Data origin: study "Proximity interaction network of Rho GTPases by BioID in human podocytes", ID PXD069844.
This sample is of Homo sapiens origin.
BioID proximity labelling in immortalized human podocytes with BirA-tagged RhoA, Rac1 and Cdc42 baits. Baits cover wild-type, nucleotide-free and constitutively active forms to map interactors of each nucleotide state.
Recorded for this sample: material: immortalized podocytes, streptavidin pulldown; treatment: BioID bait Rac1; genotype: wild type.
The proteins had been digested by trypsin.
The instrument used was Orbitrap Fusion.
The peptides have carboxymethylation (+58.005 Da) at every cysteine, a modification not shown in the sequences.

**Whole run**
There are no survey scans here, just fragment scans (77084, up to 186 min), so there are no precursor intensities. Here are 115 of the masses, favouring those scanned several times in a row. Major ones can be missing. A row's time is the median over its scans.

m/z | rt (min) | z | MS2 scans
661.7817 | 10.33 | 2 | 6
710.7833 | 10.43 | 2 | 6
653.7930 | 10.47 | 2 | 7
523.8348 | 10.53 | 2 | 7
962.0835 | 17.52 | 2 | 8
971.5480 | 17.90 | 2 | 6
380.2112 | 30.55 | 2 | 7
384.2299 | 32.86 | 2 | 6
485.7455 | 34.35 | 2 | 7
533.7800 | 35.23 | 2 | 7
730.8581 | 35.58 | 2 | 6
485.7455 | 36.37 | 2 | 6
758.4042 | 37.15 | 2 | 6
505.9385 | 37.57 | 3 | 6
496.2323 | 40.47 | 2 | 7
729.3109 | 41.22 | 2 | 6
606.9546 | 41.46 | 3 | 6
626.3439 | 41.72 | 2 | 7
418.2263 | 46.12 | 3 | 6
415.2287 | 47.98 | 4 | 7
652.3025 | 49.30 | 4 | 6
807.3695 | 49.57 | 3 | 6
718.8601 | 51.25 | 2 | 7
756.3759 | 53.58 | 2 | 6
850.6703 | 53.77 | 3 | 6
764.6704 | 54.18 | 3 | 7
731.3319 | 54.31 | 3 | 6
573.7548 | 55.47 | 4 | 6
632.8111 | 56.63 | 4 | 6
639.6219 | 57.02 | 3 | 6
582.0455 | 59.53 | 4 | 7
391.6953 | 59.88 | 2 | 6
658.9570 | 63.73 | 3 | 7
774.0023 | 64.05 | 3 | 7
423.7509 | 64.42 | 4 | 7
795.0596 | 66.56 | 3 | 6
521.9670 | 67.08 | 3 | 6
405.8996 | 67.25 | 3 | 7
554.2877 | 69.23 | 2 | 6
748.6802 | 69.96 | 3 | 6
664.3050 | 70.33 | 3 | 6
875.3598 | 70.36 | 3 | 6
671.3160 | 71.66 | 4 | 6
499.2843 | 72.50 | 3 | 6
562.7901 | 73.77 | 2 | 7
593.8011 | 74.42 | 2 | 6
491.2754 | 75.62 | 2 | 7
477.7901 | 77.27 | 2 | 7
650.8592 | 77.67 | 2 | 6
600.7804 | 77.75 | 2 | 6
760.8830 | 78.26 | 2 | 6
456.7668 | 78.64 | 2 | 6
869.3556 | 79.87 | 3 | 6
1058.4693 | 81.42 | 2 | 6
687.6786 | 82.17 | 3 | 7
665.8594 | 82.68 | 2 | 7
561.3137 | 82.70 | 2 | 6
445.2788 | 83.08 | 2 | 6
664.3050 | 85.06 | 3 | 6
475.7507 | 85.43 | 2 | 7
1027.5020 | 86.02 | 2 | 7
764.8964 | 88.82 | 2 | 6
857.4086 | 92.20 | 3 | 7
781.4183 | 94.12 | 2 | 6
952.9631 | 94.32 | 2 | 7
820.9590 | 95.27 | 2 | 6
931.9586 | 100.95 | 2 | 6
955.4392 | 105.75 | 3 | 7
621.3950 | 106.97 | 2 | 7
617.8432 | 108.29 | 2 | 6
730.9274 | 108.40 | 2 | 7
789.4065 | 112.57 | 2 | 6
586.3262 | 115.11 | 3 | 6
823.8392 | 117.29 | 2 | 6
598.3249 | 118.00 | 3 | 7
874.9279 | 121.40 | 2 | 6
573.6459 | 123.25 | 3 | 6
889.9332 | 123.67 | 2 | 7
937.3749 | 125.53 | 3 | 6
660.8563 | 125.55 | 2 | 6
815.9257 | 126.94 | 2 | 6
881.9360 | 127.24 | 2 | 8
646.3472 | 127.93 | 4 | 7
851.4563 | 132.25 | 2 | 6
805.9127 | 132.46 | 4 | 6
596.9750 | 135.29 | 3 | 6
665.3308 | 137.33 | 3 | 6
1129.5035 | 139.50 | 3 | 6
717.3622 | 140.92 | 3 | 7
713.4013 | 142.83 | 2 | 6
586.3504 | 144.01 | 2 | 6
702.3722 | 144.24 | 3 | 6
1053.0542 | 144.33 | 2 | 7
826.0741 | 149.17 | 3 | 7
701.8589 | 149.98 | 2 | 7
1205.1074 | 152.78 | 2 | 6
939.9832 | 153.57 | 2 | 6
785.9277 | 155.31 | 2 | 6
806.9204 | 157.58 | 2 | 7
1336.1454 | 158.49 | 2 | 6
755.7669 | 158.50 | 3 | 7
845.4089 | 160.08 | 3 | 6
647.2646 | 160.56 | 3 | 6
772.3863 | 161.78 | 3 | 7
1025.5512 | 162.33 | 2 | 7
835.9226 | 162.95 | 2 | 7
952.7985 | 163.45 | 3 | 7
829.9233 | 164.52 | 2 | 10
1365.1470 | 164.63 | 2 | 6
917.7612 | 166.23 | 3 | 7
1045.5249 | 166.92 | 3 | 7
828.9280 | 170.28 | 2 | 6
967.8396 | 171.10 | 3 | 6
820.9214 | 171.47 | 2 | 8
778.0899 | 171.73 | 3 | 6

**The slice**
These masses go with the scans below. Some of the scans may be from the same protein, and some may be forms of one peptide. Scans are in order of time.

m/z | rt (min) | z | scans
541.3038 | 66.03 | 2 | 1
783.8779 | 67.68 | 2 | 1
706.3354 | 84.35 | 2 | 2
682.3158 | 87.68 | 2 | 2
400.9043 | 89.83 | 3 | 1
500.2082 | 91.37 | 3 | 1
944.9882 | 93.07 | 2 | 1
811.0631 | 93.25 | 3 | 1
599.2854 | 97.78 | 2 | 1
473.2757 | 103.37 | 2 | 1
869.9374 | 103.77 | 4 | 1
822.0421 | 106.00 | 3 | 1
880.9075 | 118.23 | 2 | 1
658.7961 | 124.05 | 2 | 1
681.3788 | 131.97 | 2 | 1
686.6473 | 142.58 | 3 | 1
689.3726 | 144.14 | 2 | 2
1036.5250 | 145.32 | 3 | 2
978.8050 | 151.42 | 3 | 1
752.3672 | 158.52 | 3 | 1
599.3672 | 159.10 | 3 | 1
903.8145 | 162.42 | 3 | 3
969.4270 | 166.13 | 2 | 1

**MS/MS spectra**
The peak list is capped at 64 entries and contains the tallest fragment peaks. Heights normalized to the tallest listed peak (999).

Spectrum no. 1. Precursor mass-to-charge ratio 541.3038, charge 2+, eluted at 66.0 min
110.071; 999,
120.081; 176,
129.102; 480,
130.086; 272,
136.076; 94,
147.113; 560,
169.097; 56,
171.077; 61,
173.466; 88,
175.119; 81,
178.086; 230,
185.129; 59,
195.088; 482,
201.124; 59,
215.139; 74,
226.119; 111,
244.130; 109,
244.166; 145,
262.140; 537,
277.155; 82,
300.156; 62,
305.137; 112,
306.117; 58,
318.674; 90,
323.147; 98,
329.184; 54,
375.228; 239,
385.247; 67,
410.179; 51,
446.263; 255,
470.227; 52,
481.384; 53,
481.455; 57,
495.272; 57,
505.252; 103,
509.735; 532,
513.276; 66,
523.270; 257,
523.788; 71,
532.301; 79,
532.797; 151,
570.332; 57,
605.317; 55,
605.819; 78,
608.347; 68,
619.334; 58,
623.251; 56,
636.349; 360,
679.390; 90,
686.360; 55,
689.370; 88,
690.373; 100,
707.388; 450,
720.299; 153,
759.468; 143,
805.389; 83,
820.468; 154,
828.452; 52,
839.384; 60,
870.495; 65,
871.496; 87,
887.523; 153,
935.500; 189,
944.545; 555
Assignment: HGQSLLALDK
Confidence: 99%
Protein: Actin-binding LIM protein 3 (ABLIM3, O94929)
Explained peaks: 110.071 = H immonium; 129.102 = y1-H2O; 130.086 = y1-NH3; 147.113 = y1; 185.129 = internal-LA; 195.088 = b2; 201.124 = internal-SL; 244.130 = y2-H2O; 262.140 = y2; 300.156 = internal-ALD; 305.137 = b3-H2O; 306.117 = b3-NH3; 318.674 = b6^2+; 323.147 = b3; 329.184 = internal-QSL; 375.228 = y3; 385.247 = internal-SLLA; 410.179 = b4; 446.263 = y4; 495.272 = a5; 505.252 = b5-H2O; 523.270 = b5; 532.301 = precursor-H2O^2+; 532.797 = precursor-NH3^2+; 636.349 = b6; 679.390 = a7; 689.370 = b7-H2O; 707.388 = b7; 759.468 = y7; 820.468 = b8; 870.495 = y8-NH3; 887.523 = y8; 935.500 = b9; 944.545 = y9

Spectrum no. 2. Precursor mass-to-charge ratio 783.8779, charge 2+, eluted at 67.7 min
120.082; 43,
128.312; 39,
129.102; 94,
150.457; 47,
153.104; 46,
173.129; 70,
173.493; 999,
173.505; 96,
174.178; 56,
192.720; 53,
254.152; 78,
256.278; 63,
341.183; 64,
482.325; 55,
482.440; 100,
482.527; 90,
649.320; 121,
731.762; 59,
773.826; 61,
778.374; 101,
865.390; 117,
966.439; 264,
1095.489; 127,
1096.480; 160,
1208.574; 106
Assignment: ASLSLETSESSQEAK
Confidence: 90%
Protein: Inositol hexakisphosphate kinase 1 (IP6K1, Q92551)
Explained peaks: 129.102 = y1-H2O; 254.152 = b3-H2O; 341.183 = b4-H2O; 649.320 = y6; 865.390 = y8; 966.439 = y9; 1095.489 = y10; 1208.574 = y11

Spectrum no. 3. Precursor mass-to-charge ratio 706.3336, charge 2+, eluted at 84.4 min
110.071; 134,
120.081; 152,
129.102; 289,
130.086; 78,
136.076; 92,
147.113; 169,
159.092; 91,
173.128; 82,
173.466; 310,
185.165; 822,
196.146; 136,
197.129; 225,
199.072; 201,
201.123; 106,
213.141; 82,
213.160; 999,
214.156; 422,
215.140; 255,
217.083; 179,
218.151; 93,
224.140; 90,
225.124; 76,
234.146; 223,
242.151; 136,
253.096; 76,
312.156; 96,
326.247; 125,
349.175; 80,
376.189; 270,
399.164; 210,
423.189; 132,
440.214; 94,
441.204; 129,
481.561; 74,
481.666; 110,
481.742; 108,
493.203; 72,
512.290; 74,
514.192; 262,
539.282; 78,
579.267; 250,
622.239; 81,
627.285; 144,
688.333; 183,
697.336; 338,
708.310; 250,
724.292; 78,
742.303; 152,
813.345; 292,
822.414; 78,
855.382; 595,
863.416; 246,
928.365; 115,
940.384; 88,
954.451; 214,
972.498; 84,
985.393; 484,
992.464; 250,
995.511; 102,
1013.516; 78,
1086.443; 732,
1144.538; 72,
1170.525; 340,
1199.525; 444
Assignment: QLSEVFETEDSK
Confidence: 99%
Protein: Cell division cycle-associated protein 3 (CDCA3, Q99618)
Explained peaks: 120.081 = F immonium; 129.102 = y1-H2O; 130.086 = y1-NH3; 147.113 = y1; 214.156 = a2; 224.140 = b2-H2O; 225.124 = b2-NH3; 234.146 = y2; 242.151 = b2; 312.156 = b3-NH3; 349.175 = y3; 376.189 = internal-EVF; 440.214 = b4-H2O; 441.204 = b4-NH3; 539.282 = b5-H2O; 579.267 = y5; 697.336 = precursor-H2O^2+; 708.310 = y6; 855.382 = y7; 954.451 = y8; 1170.525 = y10

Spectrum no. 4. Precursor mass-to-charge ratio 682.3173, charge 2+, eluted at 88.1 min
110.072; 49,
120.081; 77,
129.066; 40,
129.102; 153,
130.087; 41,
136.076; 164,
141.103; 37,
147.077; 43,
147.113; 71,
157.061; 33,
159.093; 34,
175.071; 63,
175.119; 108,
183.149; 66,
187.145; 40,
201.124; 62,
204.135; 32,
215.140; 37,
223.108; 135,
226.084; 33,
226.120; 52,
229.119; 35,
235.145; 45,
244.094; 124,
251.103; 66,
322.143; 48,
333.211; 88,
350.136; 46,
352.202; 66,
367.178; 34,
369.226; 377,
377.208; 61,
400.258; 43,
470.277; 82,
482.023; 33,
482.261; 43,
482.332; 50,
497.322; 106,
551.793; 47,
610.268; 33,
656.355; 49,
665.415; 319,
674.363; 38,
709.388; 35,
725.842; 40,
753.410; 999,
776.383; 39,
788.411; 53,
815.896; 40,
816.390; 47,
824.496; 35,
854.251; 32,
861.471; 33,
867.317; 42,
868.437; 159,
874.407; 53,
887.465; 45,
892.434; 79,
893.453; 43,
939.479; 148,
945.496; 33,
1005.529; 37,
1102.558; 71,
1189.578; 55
Assignment: SSSYADPWTPPR
Confidence: 99%
Protein: Actin-binding LIM protein 3 (ABLIM3, O94929)
Explained peaks: 136.076 = Y immonium; 147.077 = a2; 157.061 = b2-H2O; 159.093 = W immonium; 175.071 = b2; 175.119 = y1; 223.108 = internal-SY-CO; 244.094 = b3-H2O; 251.103 = internal-SY; 322.143 = internal-SYA; 350.136 = internal-YAD; 352.202 = y3-NH3; 369.226 = y3; 377.208 = y6^2+; 470.277 = y4; 656.355 = y5; 753.410 = y6; 868.437 = y7; 939.479 = y8; 1189.578 = y10

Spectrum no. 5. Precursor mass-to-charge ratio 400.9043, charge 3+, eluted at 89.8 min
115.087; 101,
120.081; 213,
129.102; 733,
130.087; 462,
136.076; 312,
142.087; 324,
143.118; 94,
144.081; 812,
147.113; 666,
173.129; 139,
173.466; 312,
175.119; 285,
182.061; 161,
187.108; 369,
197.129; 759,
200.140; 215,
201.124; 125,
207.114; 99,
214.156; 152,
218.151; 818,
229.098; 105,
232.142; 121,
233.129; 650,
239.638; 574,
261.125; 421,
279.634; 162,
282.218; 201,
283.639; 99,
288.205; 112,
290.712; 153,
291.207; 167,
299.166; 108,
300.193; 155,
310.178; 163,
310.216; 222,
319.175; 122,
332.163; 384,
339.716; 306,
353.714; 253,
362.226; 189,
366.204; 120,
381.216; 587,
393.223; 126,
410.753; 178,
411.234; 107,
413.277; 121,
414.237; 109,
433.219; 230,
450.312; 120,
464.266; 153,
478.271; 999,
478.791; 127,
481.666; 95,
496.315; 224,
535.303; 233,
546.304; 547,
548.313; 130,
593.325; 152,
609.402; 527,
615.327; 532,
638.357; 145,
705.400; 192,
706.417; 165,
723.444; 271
Assignment: unknown

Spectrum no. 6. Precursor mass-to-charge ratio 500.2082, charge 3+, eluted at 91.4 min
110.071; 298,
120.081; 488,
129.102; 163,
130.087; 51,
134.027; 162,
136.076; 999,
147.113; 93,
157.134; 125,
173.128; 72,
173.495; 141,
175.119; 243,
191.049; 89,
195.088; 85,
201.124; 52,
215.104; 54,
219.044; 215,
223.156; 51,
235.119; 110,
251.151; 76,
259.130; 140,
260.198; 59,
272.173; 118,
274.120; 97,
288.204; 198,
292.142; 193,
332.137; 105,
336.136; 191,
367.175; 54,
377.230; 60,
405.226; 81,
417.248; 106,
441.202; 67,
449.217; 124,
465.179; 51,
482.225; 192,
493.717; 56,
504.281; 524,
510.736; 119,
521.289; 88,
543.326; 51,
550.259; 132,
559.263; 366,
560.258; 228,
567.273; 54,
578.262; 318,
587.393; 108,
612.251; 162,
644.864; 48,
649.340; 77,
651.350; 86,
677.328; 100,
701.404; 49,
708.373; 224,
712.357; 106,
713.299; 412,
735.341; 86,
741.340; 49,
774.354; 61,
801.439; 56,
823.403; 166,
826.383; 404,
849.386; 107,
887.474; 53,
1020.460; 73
Assignment: CGYPGHLTFECR
Confidence: 99%
Protein: Protein SREK1IP1 (SREK1IP1, Q8N9Q2)
Explained peaks: 110.071 = H immonium; 120.081 = F immonium; 134.027 = a1; 136.076 = Y immonium; 175.119 = y1; 191.049 = a2; 195.088 = internal-GH; 219.044 = b2; 223.156 = internal-HL-CO; 251.151 = internal-HL; 292.142 = internal-PGH; 336.136 = y2; 405.226 = internal-PGHL; 465.179 = y3; 482.225 = y7^2+; 510.736 = y8^2+; 550.259 = y9-H2O^2+; 559.263 = y9^2+; 612.251 = y4; 713.299 = y5; 826.383 = y6; 1020.460 = y8

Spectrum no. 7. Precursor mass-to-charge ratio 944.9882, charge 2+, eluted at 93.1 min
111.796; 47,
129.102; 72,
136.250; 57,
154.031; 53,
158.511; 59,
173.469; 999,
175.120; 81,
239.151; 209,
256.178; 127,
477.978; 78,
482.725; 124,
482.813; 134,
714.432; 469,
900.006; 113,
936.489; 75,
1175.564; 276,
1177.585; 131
Assignment: VRPCVVYGGADIGQQIR
Confidence: 90%
Protein: ATP-dependent RNA helicase DDX3X (DDX3X, O00571) (or a close relative)
Explained peaks: 175.120 = y1; 239.151 = b2-NH3; 256.178 = b2; 714.432 = y6; 936.489 = precursor-NH3^2+; 1175.564 = b11; 1177.585 = y11

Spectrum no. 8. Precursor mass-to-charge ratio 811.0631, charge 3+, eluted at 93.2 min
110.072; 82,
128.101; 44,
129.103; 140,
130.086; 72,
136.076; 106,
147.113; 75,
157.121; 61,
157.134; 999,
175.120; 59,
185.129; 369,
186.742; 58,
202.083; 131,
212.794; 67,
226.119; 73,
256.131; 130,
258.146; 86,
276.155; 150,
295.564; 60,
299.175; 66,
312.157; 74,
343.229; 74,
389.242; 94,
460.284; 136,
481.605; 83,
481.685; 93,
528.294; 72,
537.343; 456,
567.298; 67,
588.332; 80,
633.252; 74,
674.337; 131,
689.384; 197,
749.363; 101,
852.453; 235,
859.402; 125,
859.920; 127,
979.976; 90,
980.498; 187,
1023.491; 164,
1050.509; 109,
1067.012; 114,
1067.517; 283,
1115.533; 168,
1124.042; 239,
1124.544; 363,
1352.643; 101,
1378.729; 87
Assignment: AINSSGLAHVENEEQYTQALEK
Confidence: 99%
Protein: Arf-GAP with SH3 domain, ANK repeat and PH domain-containing protein 2 (ASAP2, O43150)
Explained peaks: 110.072 = H immonium; 129.103 = y1-H2O; 130.086 = y1-NH3; 136.076 = Y immonium; 147.113 = y1; 157.134 = a2; 185.129 = b2; 202.083 = internal-NS; 258.146 = y2-H2O; 276.155 = y2; 299.175 = b3; 389.242 = y3; 460.284 = y4; 588.332 = y5; 689.384 = y6; 852.453 = y7; 859.402 = y14^2+; 979.976 = y17^2+; 980.498 = y8; 1023.491 = y18^2+; 1067.012 = y19^2+; 1067.517 = y19^2+ 13C; 1115.533 = y20-NH3^2+; 1124.042 = y20^2+; 1124.544 = y20^2+ 13C; 1352.643 = y11

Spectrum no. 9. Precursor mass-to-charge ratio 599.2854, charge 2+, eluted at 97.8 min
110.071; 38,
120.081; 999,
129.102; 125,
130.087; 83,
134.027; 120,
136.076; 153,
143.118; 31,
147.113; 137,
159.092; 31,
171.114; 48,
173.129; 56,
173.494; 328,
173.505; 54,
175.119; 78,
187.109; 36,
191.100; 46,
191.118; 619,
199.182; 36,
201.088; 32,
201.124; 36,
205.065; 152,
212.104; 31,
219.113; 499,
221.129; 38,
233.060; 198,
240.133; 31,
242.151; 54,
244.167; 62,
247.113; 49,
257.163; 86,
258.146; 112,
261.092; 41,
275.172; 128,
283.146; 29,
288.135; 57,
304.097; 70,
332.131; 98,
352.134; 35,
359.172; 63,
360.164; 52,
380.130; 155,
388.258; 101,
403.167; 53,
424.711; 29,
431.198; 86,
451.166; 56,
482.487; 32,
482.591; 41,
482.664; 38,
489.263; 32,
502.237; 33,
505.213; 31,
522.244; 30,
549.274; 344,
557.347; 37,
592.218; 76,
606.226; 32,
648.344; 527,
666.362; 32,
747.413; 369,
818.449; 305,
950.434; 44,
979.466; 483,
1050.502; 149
Assignment: FACAVVCIQK
Confidence: 99%
Protein: ATP-binding cassette sub-family E member 1 (ABCE1, P61221)
Explained peaks: 120.081 = F immonium; 129.102 = y1-H2O; 130.087 = y1-NH3; 143.118 = internal-AV-CO; 147.113 = y1; 171.114 = internal-AV; 191.118 = a2; 205.065 = internal-AC-CO; 219.113 = b2; 233.060 = internal-AC; 242.151 = internal-IQ; 257.163 = y2-H2O; 258.146 = y2-NH3; 261.092 = internal-VC; 275.172 = y2; 304.097 = internal-ACA; 332.131 = internal-CAV; 352.134 = a3; 360.164 = internal-VVC; 380.130 = b3; 388.258 = y3; 403.167 = internal-CIQ; 431.198 = internal-CAVV; 451.166 = b4; 502.237 = internal-VCIQ; 549.274 = y4; 648.344 = y5; 747.413 = y6; 818.449 = y7; 979.466 = y8; 1050.502 = y9

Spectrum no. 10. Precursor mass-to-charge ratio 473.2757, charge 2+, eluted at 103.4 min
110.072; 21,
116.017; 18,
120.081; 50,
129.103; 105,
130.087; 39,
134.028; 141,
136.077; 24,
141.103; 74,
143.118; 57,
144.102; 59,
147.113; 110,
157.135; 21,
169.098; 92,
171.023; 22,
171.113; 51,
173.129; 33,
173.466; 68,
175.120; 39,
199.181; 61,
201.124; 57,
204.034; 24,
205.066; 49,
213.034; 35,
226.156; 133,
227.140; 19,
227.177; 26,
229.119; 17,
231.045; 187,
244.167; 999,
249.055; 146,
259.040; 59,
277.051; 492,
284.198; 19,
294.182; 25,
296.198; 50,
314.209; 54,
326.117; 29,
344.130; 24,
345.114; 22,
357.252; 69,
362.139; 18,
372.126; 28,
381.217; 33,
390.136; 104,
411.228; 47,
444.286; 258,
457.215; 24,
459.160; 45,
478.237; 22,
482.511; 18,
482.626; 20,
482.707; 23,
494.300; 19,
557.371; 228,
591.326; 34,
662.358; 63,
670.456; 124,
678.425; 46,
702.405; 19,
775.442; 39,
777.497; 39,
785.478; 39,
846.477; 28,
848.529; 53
Assignment: VALALCLGK
Confidence: 90%
Protein: ATP-binding cassette sub-family E member 1 (ABCE1, P61221)
Explained peaks: 129.103 = y1-H2O; 130.087 = y1-NH3; 143.118 = a2; 147.113 = y1; 171.113 = b2; 284.198 = b3; 478.237 = y4; 591.326 = y5; 662.358 = y6; 775.442 = y7; 846.477 = y8

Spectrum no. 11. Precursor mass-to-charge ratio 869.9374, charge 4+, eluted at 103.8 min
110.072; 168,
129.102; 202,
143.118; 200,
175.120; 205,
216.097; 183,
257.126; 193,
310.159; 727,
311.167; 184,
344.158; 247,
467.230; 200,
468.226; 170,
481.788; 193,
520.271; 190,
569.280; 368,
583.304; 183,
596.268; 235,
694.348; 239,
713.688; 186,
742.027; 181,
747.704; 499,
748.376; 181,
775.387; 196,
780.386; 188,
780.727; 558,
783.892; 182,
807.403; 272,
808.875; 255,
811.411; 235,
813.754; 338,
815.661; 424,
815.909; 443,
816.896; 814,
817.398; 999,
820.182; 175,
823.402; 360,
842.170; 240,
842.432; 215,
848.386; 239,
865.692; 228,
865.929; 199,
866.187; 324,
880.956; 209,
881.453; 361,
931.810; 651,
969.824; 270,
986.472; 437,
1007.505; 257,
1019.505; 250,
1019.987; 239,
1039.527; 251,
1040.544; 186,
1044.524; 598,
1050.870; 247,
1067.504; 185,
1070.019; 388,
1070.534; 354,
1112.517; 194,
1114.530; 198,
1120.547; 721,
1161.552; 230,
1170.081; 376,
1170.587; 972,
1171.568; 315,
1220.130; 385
Assignment: LSQQLDK(+226.08)VVTTNYKPVANHQYNIEYER
Confidence: 85%
Protein: General transcription factor IIF subunit 2 (GTF2F2, P13984)
Explained peaks: 110.072 = H immonium; 175.120 = y1; 311.167 = b3-H2O; 344.158 = internal-SQQ; 467.230 = y3; 520.271 = b7^2+; 569.280 = internal-DK(+226.08)V; 596.268 = y4; 713.688 = y17^3+; 780.386 = y19^3+; 816.896 = y13^2+; 817.398 = y13^2+ 13C; 823.402 = y6; 865.692 = precursor-NH3^4+; 880.956 = y14^2+; 881.453 = y14^2+ 13C; 969.824 = y22^3+; 986.472 = y7; 1007.505 = y23^3+; 1019.505 = y16^2+; 1039.527 = b7; 1070.019 = y17^2+; 1114.530 = y8; 1120.547 = y18^2+; 1161.552 = y19-NH3^2+; 1170.081 = y19^2+; 1170.587 = y19^2+ 13C

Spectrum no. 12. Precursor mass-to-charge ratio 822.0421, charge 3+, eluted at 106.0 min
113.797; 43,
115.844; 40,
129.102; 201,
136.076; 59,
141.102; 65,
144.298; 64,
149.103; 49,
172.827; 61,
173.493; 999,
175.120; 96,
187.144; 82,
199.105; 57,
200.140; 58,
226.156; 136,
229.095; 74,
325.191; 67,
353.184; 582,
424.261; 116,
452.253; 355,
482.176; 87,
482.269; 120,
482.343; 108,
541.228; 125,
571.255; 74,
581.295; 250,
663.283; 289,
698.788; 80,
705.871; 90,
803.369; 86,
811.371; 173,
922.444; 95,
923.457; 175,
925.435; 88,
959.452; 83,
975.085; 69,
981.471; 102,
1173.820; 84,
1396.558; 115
Assignment: GGNCLLNIPKPDEAYSAPSCGNK
Confidence: 60%
Protein: Disintegrin and metalloproteinase domain-containing protein 9 (ADAM9, Q13443), if the peptide is right
Explained peaks: 129.102 = y1-H2O; 136.076 = Y immonium; 229.095 = b3; 663.283 = y6; 698.788 = y13^2+; 811.371 = y15^2+; 922.444 = b9-H2O; 981.471 = y18^2+; 1396.558 = y13

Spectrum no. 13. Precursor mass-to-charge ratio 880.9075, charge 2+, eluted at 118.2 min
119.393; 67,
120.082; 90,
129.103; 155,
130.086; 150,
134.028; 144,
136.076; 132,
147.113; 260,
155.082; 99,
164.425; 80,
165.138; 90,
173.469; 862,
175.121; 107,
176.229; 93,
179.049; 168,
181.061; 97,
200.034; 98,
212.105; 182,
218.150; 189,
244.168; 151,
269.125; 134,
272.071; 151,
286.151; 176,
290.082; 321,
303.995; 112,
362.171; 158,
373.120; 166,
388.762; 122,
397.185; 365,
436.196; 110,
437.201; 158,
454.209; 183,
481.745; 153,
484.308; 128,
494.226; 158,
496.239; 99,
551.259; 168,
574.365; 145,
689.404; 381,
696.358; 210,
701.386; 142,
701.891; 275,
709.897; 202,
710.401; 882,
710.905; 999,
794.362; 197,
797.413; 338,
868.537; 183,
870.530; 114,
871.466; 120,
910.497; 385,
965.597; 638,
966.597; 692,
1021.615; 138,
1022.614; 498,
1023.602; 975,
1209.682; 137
Assignment: CQTCSVILTGEYISK
Confidence: 90%
Protein: Actin-binding LIM protein 3 (ABLIM3, O94929)
Explained peaks: 129.103 = y1-H2O; 130.086 = y1-NH3; 134.028 = a1; 136.076 = Y immonium; 147.113 = y1; 272.071 = b2-H2O; 290.082 = b2; 373.120 = b3-H2O; 696.358 = y6; 797.413 = y7; 910.497 = y8; 1209.682 = y11

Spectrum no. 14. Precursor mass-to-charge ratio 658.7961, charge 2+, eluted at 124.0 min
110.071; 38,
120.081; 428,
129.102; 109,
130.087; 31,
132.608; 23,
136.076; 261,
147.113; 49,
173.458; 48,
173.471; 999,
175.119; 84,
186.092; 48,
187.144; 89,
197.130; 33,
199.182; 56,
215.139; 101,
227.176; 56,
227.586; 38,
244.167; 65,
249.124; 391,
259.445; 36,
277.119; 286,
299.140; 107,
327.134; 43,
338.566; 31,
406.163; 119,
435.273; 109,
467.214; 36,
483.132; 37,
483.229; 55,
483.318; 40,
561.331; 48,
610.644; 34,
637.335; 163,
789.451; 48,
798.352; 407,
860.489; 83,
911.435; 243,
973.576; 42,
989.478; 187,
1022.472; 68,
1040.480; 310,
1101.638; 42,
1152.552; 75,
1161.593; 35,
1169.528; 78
Assignment: FEELCSDLFR
Confidence: 99%
Protein: Heat shock 70 kDa protein 1A (HSPA1A, P0DMV8) (or a close relative)
Explained peaks: 120.081 = F immonium; 175.119 = y1; 249.124 = a2; 277.119 = b2; 406.163 = b3; 435.273 = y3; 637.335 = y5; 798.352 = y6; 911.435 = y7; 1022.472 = y8-H2O; 1040.480 = y8; 1169.528 = y9

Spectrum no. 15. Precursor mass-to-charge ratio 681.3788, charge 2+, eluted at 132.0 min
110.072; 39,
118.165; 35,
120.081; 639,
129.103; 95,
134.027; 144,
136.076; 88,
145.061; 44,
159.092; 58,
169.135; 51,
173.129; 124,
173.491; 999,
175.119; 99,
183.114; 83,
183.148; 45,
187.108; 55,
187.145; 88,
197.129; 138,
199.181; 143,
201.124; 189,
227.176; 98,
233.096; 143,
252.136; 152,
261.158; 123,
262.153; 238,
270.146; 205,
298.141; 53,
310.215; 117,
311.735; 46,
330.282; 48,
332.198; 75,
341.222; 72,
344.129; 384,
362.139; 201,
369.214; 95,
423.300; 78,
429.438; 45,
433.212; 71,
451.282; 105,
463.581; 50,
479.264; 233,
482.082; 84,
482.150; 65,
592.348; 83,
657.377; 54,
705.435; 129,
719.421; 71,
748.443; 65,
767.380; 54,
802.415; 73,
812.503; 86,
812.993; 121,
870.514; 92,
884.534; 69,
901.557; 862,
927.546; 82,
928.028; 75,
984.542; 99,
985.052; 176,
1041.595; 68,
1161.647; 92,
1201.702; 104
Assignment: LSCVPVLIFANK
Confidence: 99%
Protein: ADP-ribosylation factor-like protein 3 (ARL3, P36405)
Explained peaks: 120.081 = F immonium; 129.103 = y1-H2O; 169.135 = internal-VP-CO; 173.129 = a2; 183.114 = b2-H2O; 197.129 = internal-VP; 199.181 = internal-LI-CO; 201.124 = b2; 227.176 = internal-LI; 261.158 = y2; 310.215 = internal-PVL; 332.198 = y3; 344.129 = b3-H2O; 362.139 = b3; 423.300 = internal-PVLI; 451.282 = y8^2+; 479.264 = y4; 592.348 = y5; 705.435 = y6; 884.534 = y8-NH3; 901.557 = y8; 1161.647 = y10

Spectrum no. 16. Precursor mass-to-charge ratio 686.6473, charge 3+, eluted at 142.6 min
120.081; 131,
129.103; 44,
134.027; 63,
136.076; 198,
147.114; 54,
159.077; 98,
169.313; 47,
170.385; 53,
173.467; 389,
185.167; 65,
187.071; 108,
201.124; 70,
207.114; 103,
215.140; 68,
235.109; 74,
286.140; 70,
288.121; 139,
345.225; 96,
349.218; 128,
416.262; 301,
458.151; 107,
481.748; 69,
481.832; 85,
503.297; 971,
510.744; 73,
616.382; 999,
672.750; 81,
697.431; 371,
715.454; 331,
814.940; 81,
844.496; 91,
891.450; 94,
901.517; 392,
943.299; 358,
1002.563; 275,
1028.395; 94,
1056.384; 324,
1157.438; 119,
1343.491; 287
Assignment: CDSCRDFITGEVISALGR
Confidence: 99%
Protein: Actin-binding LIM protein 3 (ABLIM3, O94929)
Explained peaks: 120.081 = F immonium; 134.027 = a1; 159.077 = internal-TG; 187.071 = internal-GE; 201.124 = internal-IS; 215.140 = internal-IT; 286.140 = internal-GEV; 288.121 = internal-TGE; 345.225 = y3; 349.218 = y7-H2O^2+; 416.262 = y4; 503.297 = y5; 616.382 = y6; 697.431 = y7-H2O; 715.454 = y7; 844.496 = y8; 891.450 = y16^2+; 901.517 = y9; 943.299 = b7; 1002.563 = y10; 1028.395 = a8; 1056.384 = b8; 1157.438 = b9; 1343.491 = b11

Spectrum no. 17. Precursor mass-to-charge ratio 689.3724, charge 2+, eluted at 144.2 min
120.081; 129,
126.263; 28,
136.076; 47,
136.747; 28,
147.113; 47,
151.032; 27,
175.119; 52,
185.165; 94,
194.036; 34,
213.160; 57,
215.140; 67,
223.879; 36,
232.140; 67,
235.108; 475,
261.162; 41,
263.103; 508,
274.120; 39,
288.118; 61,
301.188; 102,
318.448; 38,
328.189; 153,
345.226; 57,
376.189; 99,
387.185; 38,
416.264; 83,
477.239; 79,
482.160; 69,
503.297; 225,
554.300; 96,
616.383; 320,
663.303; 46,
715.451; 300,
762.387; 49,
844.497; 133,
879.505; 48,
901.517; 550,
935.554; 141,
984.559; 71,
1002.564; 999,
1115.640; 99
Compared with scan 16, the neutral mass is about 680.19 Da lighter. The peaks in common include that scan's y3, y4, y5, y6, y7, y8, y9 and y10. Moved by the same mass: scan 16's b7 to 263.103 (b2 here), b8 to 376.189 (b3 here), b9 to 477.239 (b4 here), b11 to 663.303 (b6 here).
Assignment: DFITGEVISALGR
Confidence: 99%
Protein: Actin-binding LIM protein 3 (ABLIM3, O94929)
Explained peaks: 120.081 = F immonium; 175.119 = y1; 185.165 = internal-VI-CO; 213.160 = internal-VI; 215.140 = internal-IT; 232.140 = y2; 235.108 = a2; 261.162 = internal-FI; 263.103 = b2; 345.226 = y3; 376.189 = b3; 416.264 = y4; 477.239 = b4; 503.297 = y5; 616.383 = y6; 663.303 = b6; 715.451 = y7; 844.497 = y8; 901.517 = y9; 984.559 = y10-H2O; 1002.564 = y10; 1115.640 = y11

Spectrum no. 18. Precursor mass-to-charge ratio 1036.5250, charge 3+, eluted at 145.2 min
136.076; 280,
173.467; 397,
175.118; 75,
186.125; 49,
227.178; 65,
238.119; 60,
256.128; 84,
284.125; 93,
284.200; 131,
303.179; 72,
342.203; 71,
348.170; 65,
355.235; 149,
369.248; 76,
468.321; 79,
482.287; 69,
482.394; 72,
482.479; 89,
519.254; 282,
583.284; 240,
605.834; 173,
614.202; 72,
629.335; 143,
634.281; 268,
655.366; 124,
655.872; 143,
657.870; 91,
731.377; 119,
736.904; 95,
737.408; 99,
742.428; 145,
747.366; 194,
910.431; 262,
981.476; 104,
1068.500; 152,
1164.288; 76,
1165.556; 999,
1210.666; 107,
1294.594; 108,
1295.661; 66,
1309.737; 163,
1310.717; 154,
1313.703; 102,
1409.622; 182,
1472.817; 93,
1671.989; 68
Assignment: VALALCLGKPADVYLIDEPSAYLDSEQR
Confidence: 99%
Protein: ATP-binding cassette sub-family E member 1 (ABCE1, P61221)
Explained peaks: 136.076 = Y immonium; 175.118 = y1; 186.125 = internal-GK; 227.178 = internal-LI; 238.119 = internal-PSA-H2O; 256.128 = internal-PSA; 284.125 = internal-PAD; 284.200 = b3; 303.179 = y2; 342.203 = internal-LID; 355.235 = b4; 369.248 = internal-ALAL; 468.321 = b5; 519.254 = y4; 583.284 = y10^2+; 605.834 = b12^2+; 629.335 = b6; 634.281 = y5; 655.366 = b13^2+; 655.872 = b13^2+ 13C; 736.904 = b14^2+; 737.408 = b14^2+ 13C; 742.428 = b7; 747.366 = y6; 910.431 = y7; 981.476 = y8; 1068.500 = y9; 1165.556 = y10; 1210.666 = b12; 1294.594 = y11; 1309.737 = b13; 1409.622 = y12

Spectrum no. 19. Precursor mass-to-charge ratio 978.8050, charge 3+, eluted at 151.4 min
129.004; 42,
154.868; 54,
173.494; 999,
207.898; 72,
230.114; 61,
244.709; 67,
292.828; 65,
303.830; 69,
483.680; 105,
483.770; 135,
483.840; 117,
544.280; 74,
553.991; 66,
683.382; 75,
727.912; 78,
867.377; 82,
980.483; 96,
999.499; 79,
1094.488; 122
Assignment: TQSNLPTSLEGLSNLADVDLSCNDLTR
Confidence: 60%
Protein: Protein flightless-1 homolog (FLII, Q13045), if the peptide is right
Explained peaks: 230.114 = b2; 544.280 = b5; 1094.488 = y9

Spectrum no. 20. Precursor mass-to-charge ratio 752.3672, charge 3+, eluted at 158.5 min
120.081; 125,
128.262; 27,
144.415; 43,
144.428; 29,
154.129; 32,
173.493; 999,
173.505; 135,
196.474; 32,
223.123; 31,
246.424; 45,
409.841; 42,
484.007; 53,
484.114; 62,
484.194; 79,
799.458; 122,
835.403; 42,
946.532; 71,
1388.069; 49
Assignment: EAFTDADNFGIQFPLDLDVK
Confidence: 60%
Protein: Phospholipid scramblase 1 (PLSCR1, O15162), if the peptide is right
Explained peaks: 120.081 = F immonium; 799.458 = y7; 946.532 = y8

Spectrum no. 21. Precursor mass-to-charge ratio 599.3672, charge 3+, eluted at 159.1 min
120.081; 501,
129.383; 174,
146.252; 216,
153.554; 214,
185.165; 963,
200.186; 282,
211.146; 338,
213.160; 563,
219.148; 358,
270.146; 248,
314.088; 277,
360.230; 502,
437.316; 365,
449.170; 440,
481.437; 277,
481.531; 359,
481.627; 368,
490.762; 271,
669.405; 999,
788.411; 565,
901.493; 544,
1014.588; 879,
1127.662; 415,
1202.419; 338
Assignment: LVFVPLLLLCNIKPR
Confidence: 99%
Protein: Equilibrative nucleoside transporter 1 (SLC29A1, Q99808)
Explained peaks: 120.081 = F immonium; 185.165 = a2; 211.146 = internal-PL; 213.160 = b2; 360.230 = b3; 437.316 = internal-PLLL; 669.405 = y11^2+; 788.411 = y6; 901.493 = y7; 1014.588 = y8; 1127.662 = y9

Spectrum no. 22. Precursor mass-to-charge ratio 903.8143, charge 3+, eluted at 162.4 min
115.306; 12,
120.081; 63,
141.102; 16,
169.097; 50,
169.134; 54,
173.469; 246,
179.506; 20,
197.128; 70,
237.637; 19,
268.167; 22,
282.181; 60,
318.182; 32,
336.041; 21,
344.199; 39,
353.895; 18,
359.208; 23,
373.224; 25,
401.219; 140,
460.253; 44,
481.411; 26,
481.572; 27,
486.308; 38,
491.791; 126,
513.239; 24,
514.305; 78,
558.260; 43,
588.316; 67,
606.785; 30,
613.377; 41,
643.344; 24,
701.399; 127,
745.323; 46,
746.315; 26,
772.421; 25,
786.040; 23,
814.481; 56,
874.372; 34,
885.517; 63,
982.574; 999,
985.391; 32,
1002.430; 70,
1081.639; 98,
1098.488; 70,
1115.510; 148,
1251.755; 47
Assignment: LQCENVQEIPVFGIVPAIIQTPSR
Confidence: 99%
Protein: Disintegrin and metalloproteinase domain-containing protein 9 (ADAM9, Q13443)
Explained peaks: 120.081 = F immonium; 141.102 = internal-PA-CO; 169.097 = internal-PA; 169.134 = internal-PV-CO; 197.128 = internal-PV; 268.167 = internal-VPA; 282.181 = internal-PAI; 318.182 = internal-FGI; 344.199 = internal-PVF; 359.208 = y3; 401.219 = internal-PVFG; 460.253 = y4; 491.791 = y9^2+; 514.305 = internal-PVFGI; 588.316 = y5; 613.377 = internal-PVFGIV; 701.399 = y6; 745.323 = b6; 814.481 = y7; 885.517 = y8; 982.574 = y9; 985.391 = b8-NH3; 1002.430 = b8; 1081.639 = y10; 1098.488 = b9-NH3; 1115.510 = b9; 1251.755 = y12

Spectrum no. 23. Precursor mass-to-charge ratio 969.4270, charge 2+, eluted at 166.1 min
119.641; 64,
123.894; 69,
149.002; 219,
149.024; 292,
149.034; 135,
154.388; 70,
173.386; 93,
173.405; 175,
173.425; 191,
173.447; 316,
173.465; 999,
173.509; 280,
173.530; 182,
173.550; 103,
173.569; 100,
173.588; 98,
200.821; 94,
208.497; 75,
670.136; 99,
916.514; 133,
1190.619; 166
Assignment: DCGEDGLCISDLVLDVR
Confidence: 60%
Protein: Integrin alpha-2 (ITGA2, P17301), if the peptide is right
Explained peaks: 916.514 = y8; 1190.619 = y10

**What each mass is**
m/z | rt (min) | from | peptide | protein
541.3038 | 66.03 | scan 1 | HGQSLLALDK | ABLIM3
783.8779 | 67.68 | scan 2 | ASLSLETSESSQEAK | IP6K1
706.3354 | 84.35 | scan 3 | QLSEVFETEDSK | CDCA3
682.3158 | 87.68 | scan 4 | SSSYADPWTPPR | ABLIM3
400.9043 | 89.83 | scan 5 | unknown | -
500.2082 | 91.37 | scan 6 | CGYPGHLTFECR | SREK1IP1
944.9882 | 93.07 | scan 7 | VRPCVVYGGADIGQQIR | DDX3X (or a close relative)
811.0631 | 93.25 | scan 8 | AINSSGLAHVENEEQYTQALEK | ASAP2
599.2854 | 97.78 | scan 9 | FACAVVCIQK | ABCE1
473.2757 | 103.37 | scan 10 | VALALCLGK | ABCE1
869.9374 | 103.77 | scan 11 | LSQQLDK(+226.08)VVTTNYKPVANHQYNIEYER | GTF2F2
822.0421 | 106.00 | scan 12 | GGNCLLNIPKPDEAYSAPSCGNK (uncertain) | ADAM9, if the peptide is right
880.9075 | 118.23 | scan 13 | CQTCSVILTGEYISK | ABLIM3
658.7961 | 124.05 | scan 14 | FEELCSDLFR | HSPA1A (or a close relative)
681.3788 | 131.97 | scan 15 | LSCVPVLIFANK | ARL3
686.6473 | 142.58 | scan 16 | CDSCRDFITGEVISALGR | ABLIM3
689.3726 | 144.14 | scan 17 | DFITGEVISALGR | ABLIM3
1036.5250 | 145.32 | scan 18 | VALALCLGKPADVYLIDEPSAYLDSEQR | ABCE1
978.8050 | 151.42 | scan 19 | TQSNLPTSLEGLSNLADVDLSCNDLTR (uncertain) | FLII, if the peptide is right
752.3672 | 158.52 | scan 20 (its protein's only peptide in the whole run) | EAFTDADNFGIQFPLDLDVK (uncertain) | PLSCR1, if the peptide is right (rests on one peptide)
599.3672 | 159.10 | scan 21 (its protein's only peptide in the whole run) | LVFVPLLLLCNIKPR | SLC29A1 (rests on one peptide)
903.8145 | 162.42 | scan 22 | LQCENVQEIPVFGIVPAIIQTPSR | ADAM9
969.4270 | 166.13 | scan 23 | DCGEDGLCISDLVLDVR (uncertain) | ITGA2, if the peptide is right

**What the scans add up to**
- Scans 1, 4, 13, 16 and 17: 5 peptides of Actin-binding LIM protein 3 (ABLIM3, O94929). These scans cover residues 82-99, 160-169, 178-192 and 535-546 of its 683 residues.
- Scans 9, 10 and 18: 3 peptides of ATP-binding cassette sub-family E member 1 (ABCE1, P61221). These scans cover residues 225-234 and 470-497 of its 599 residues.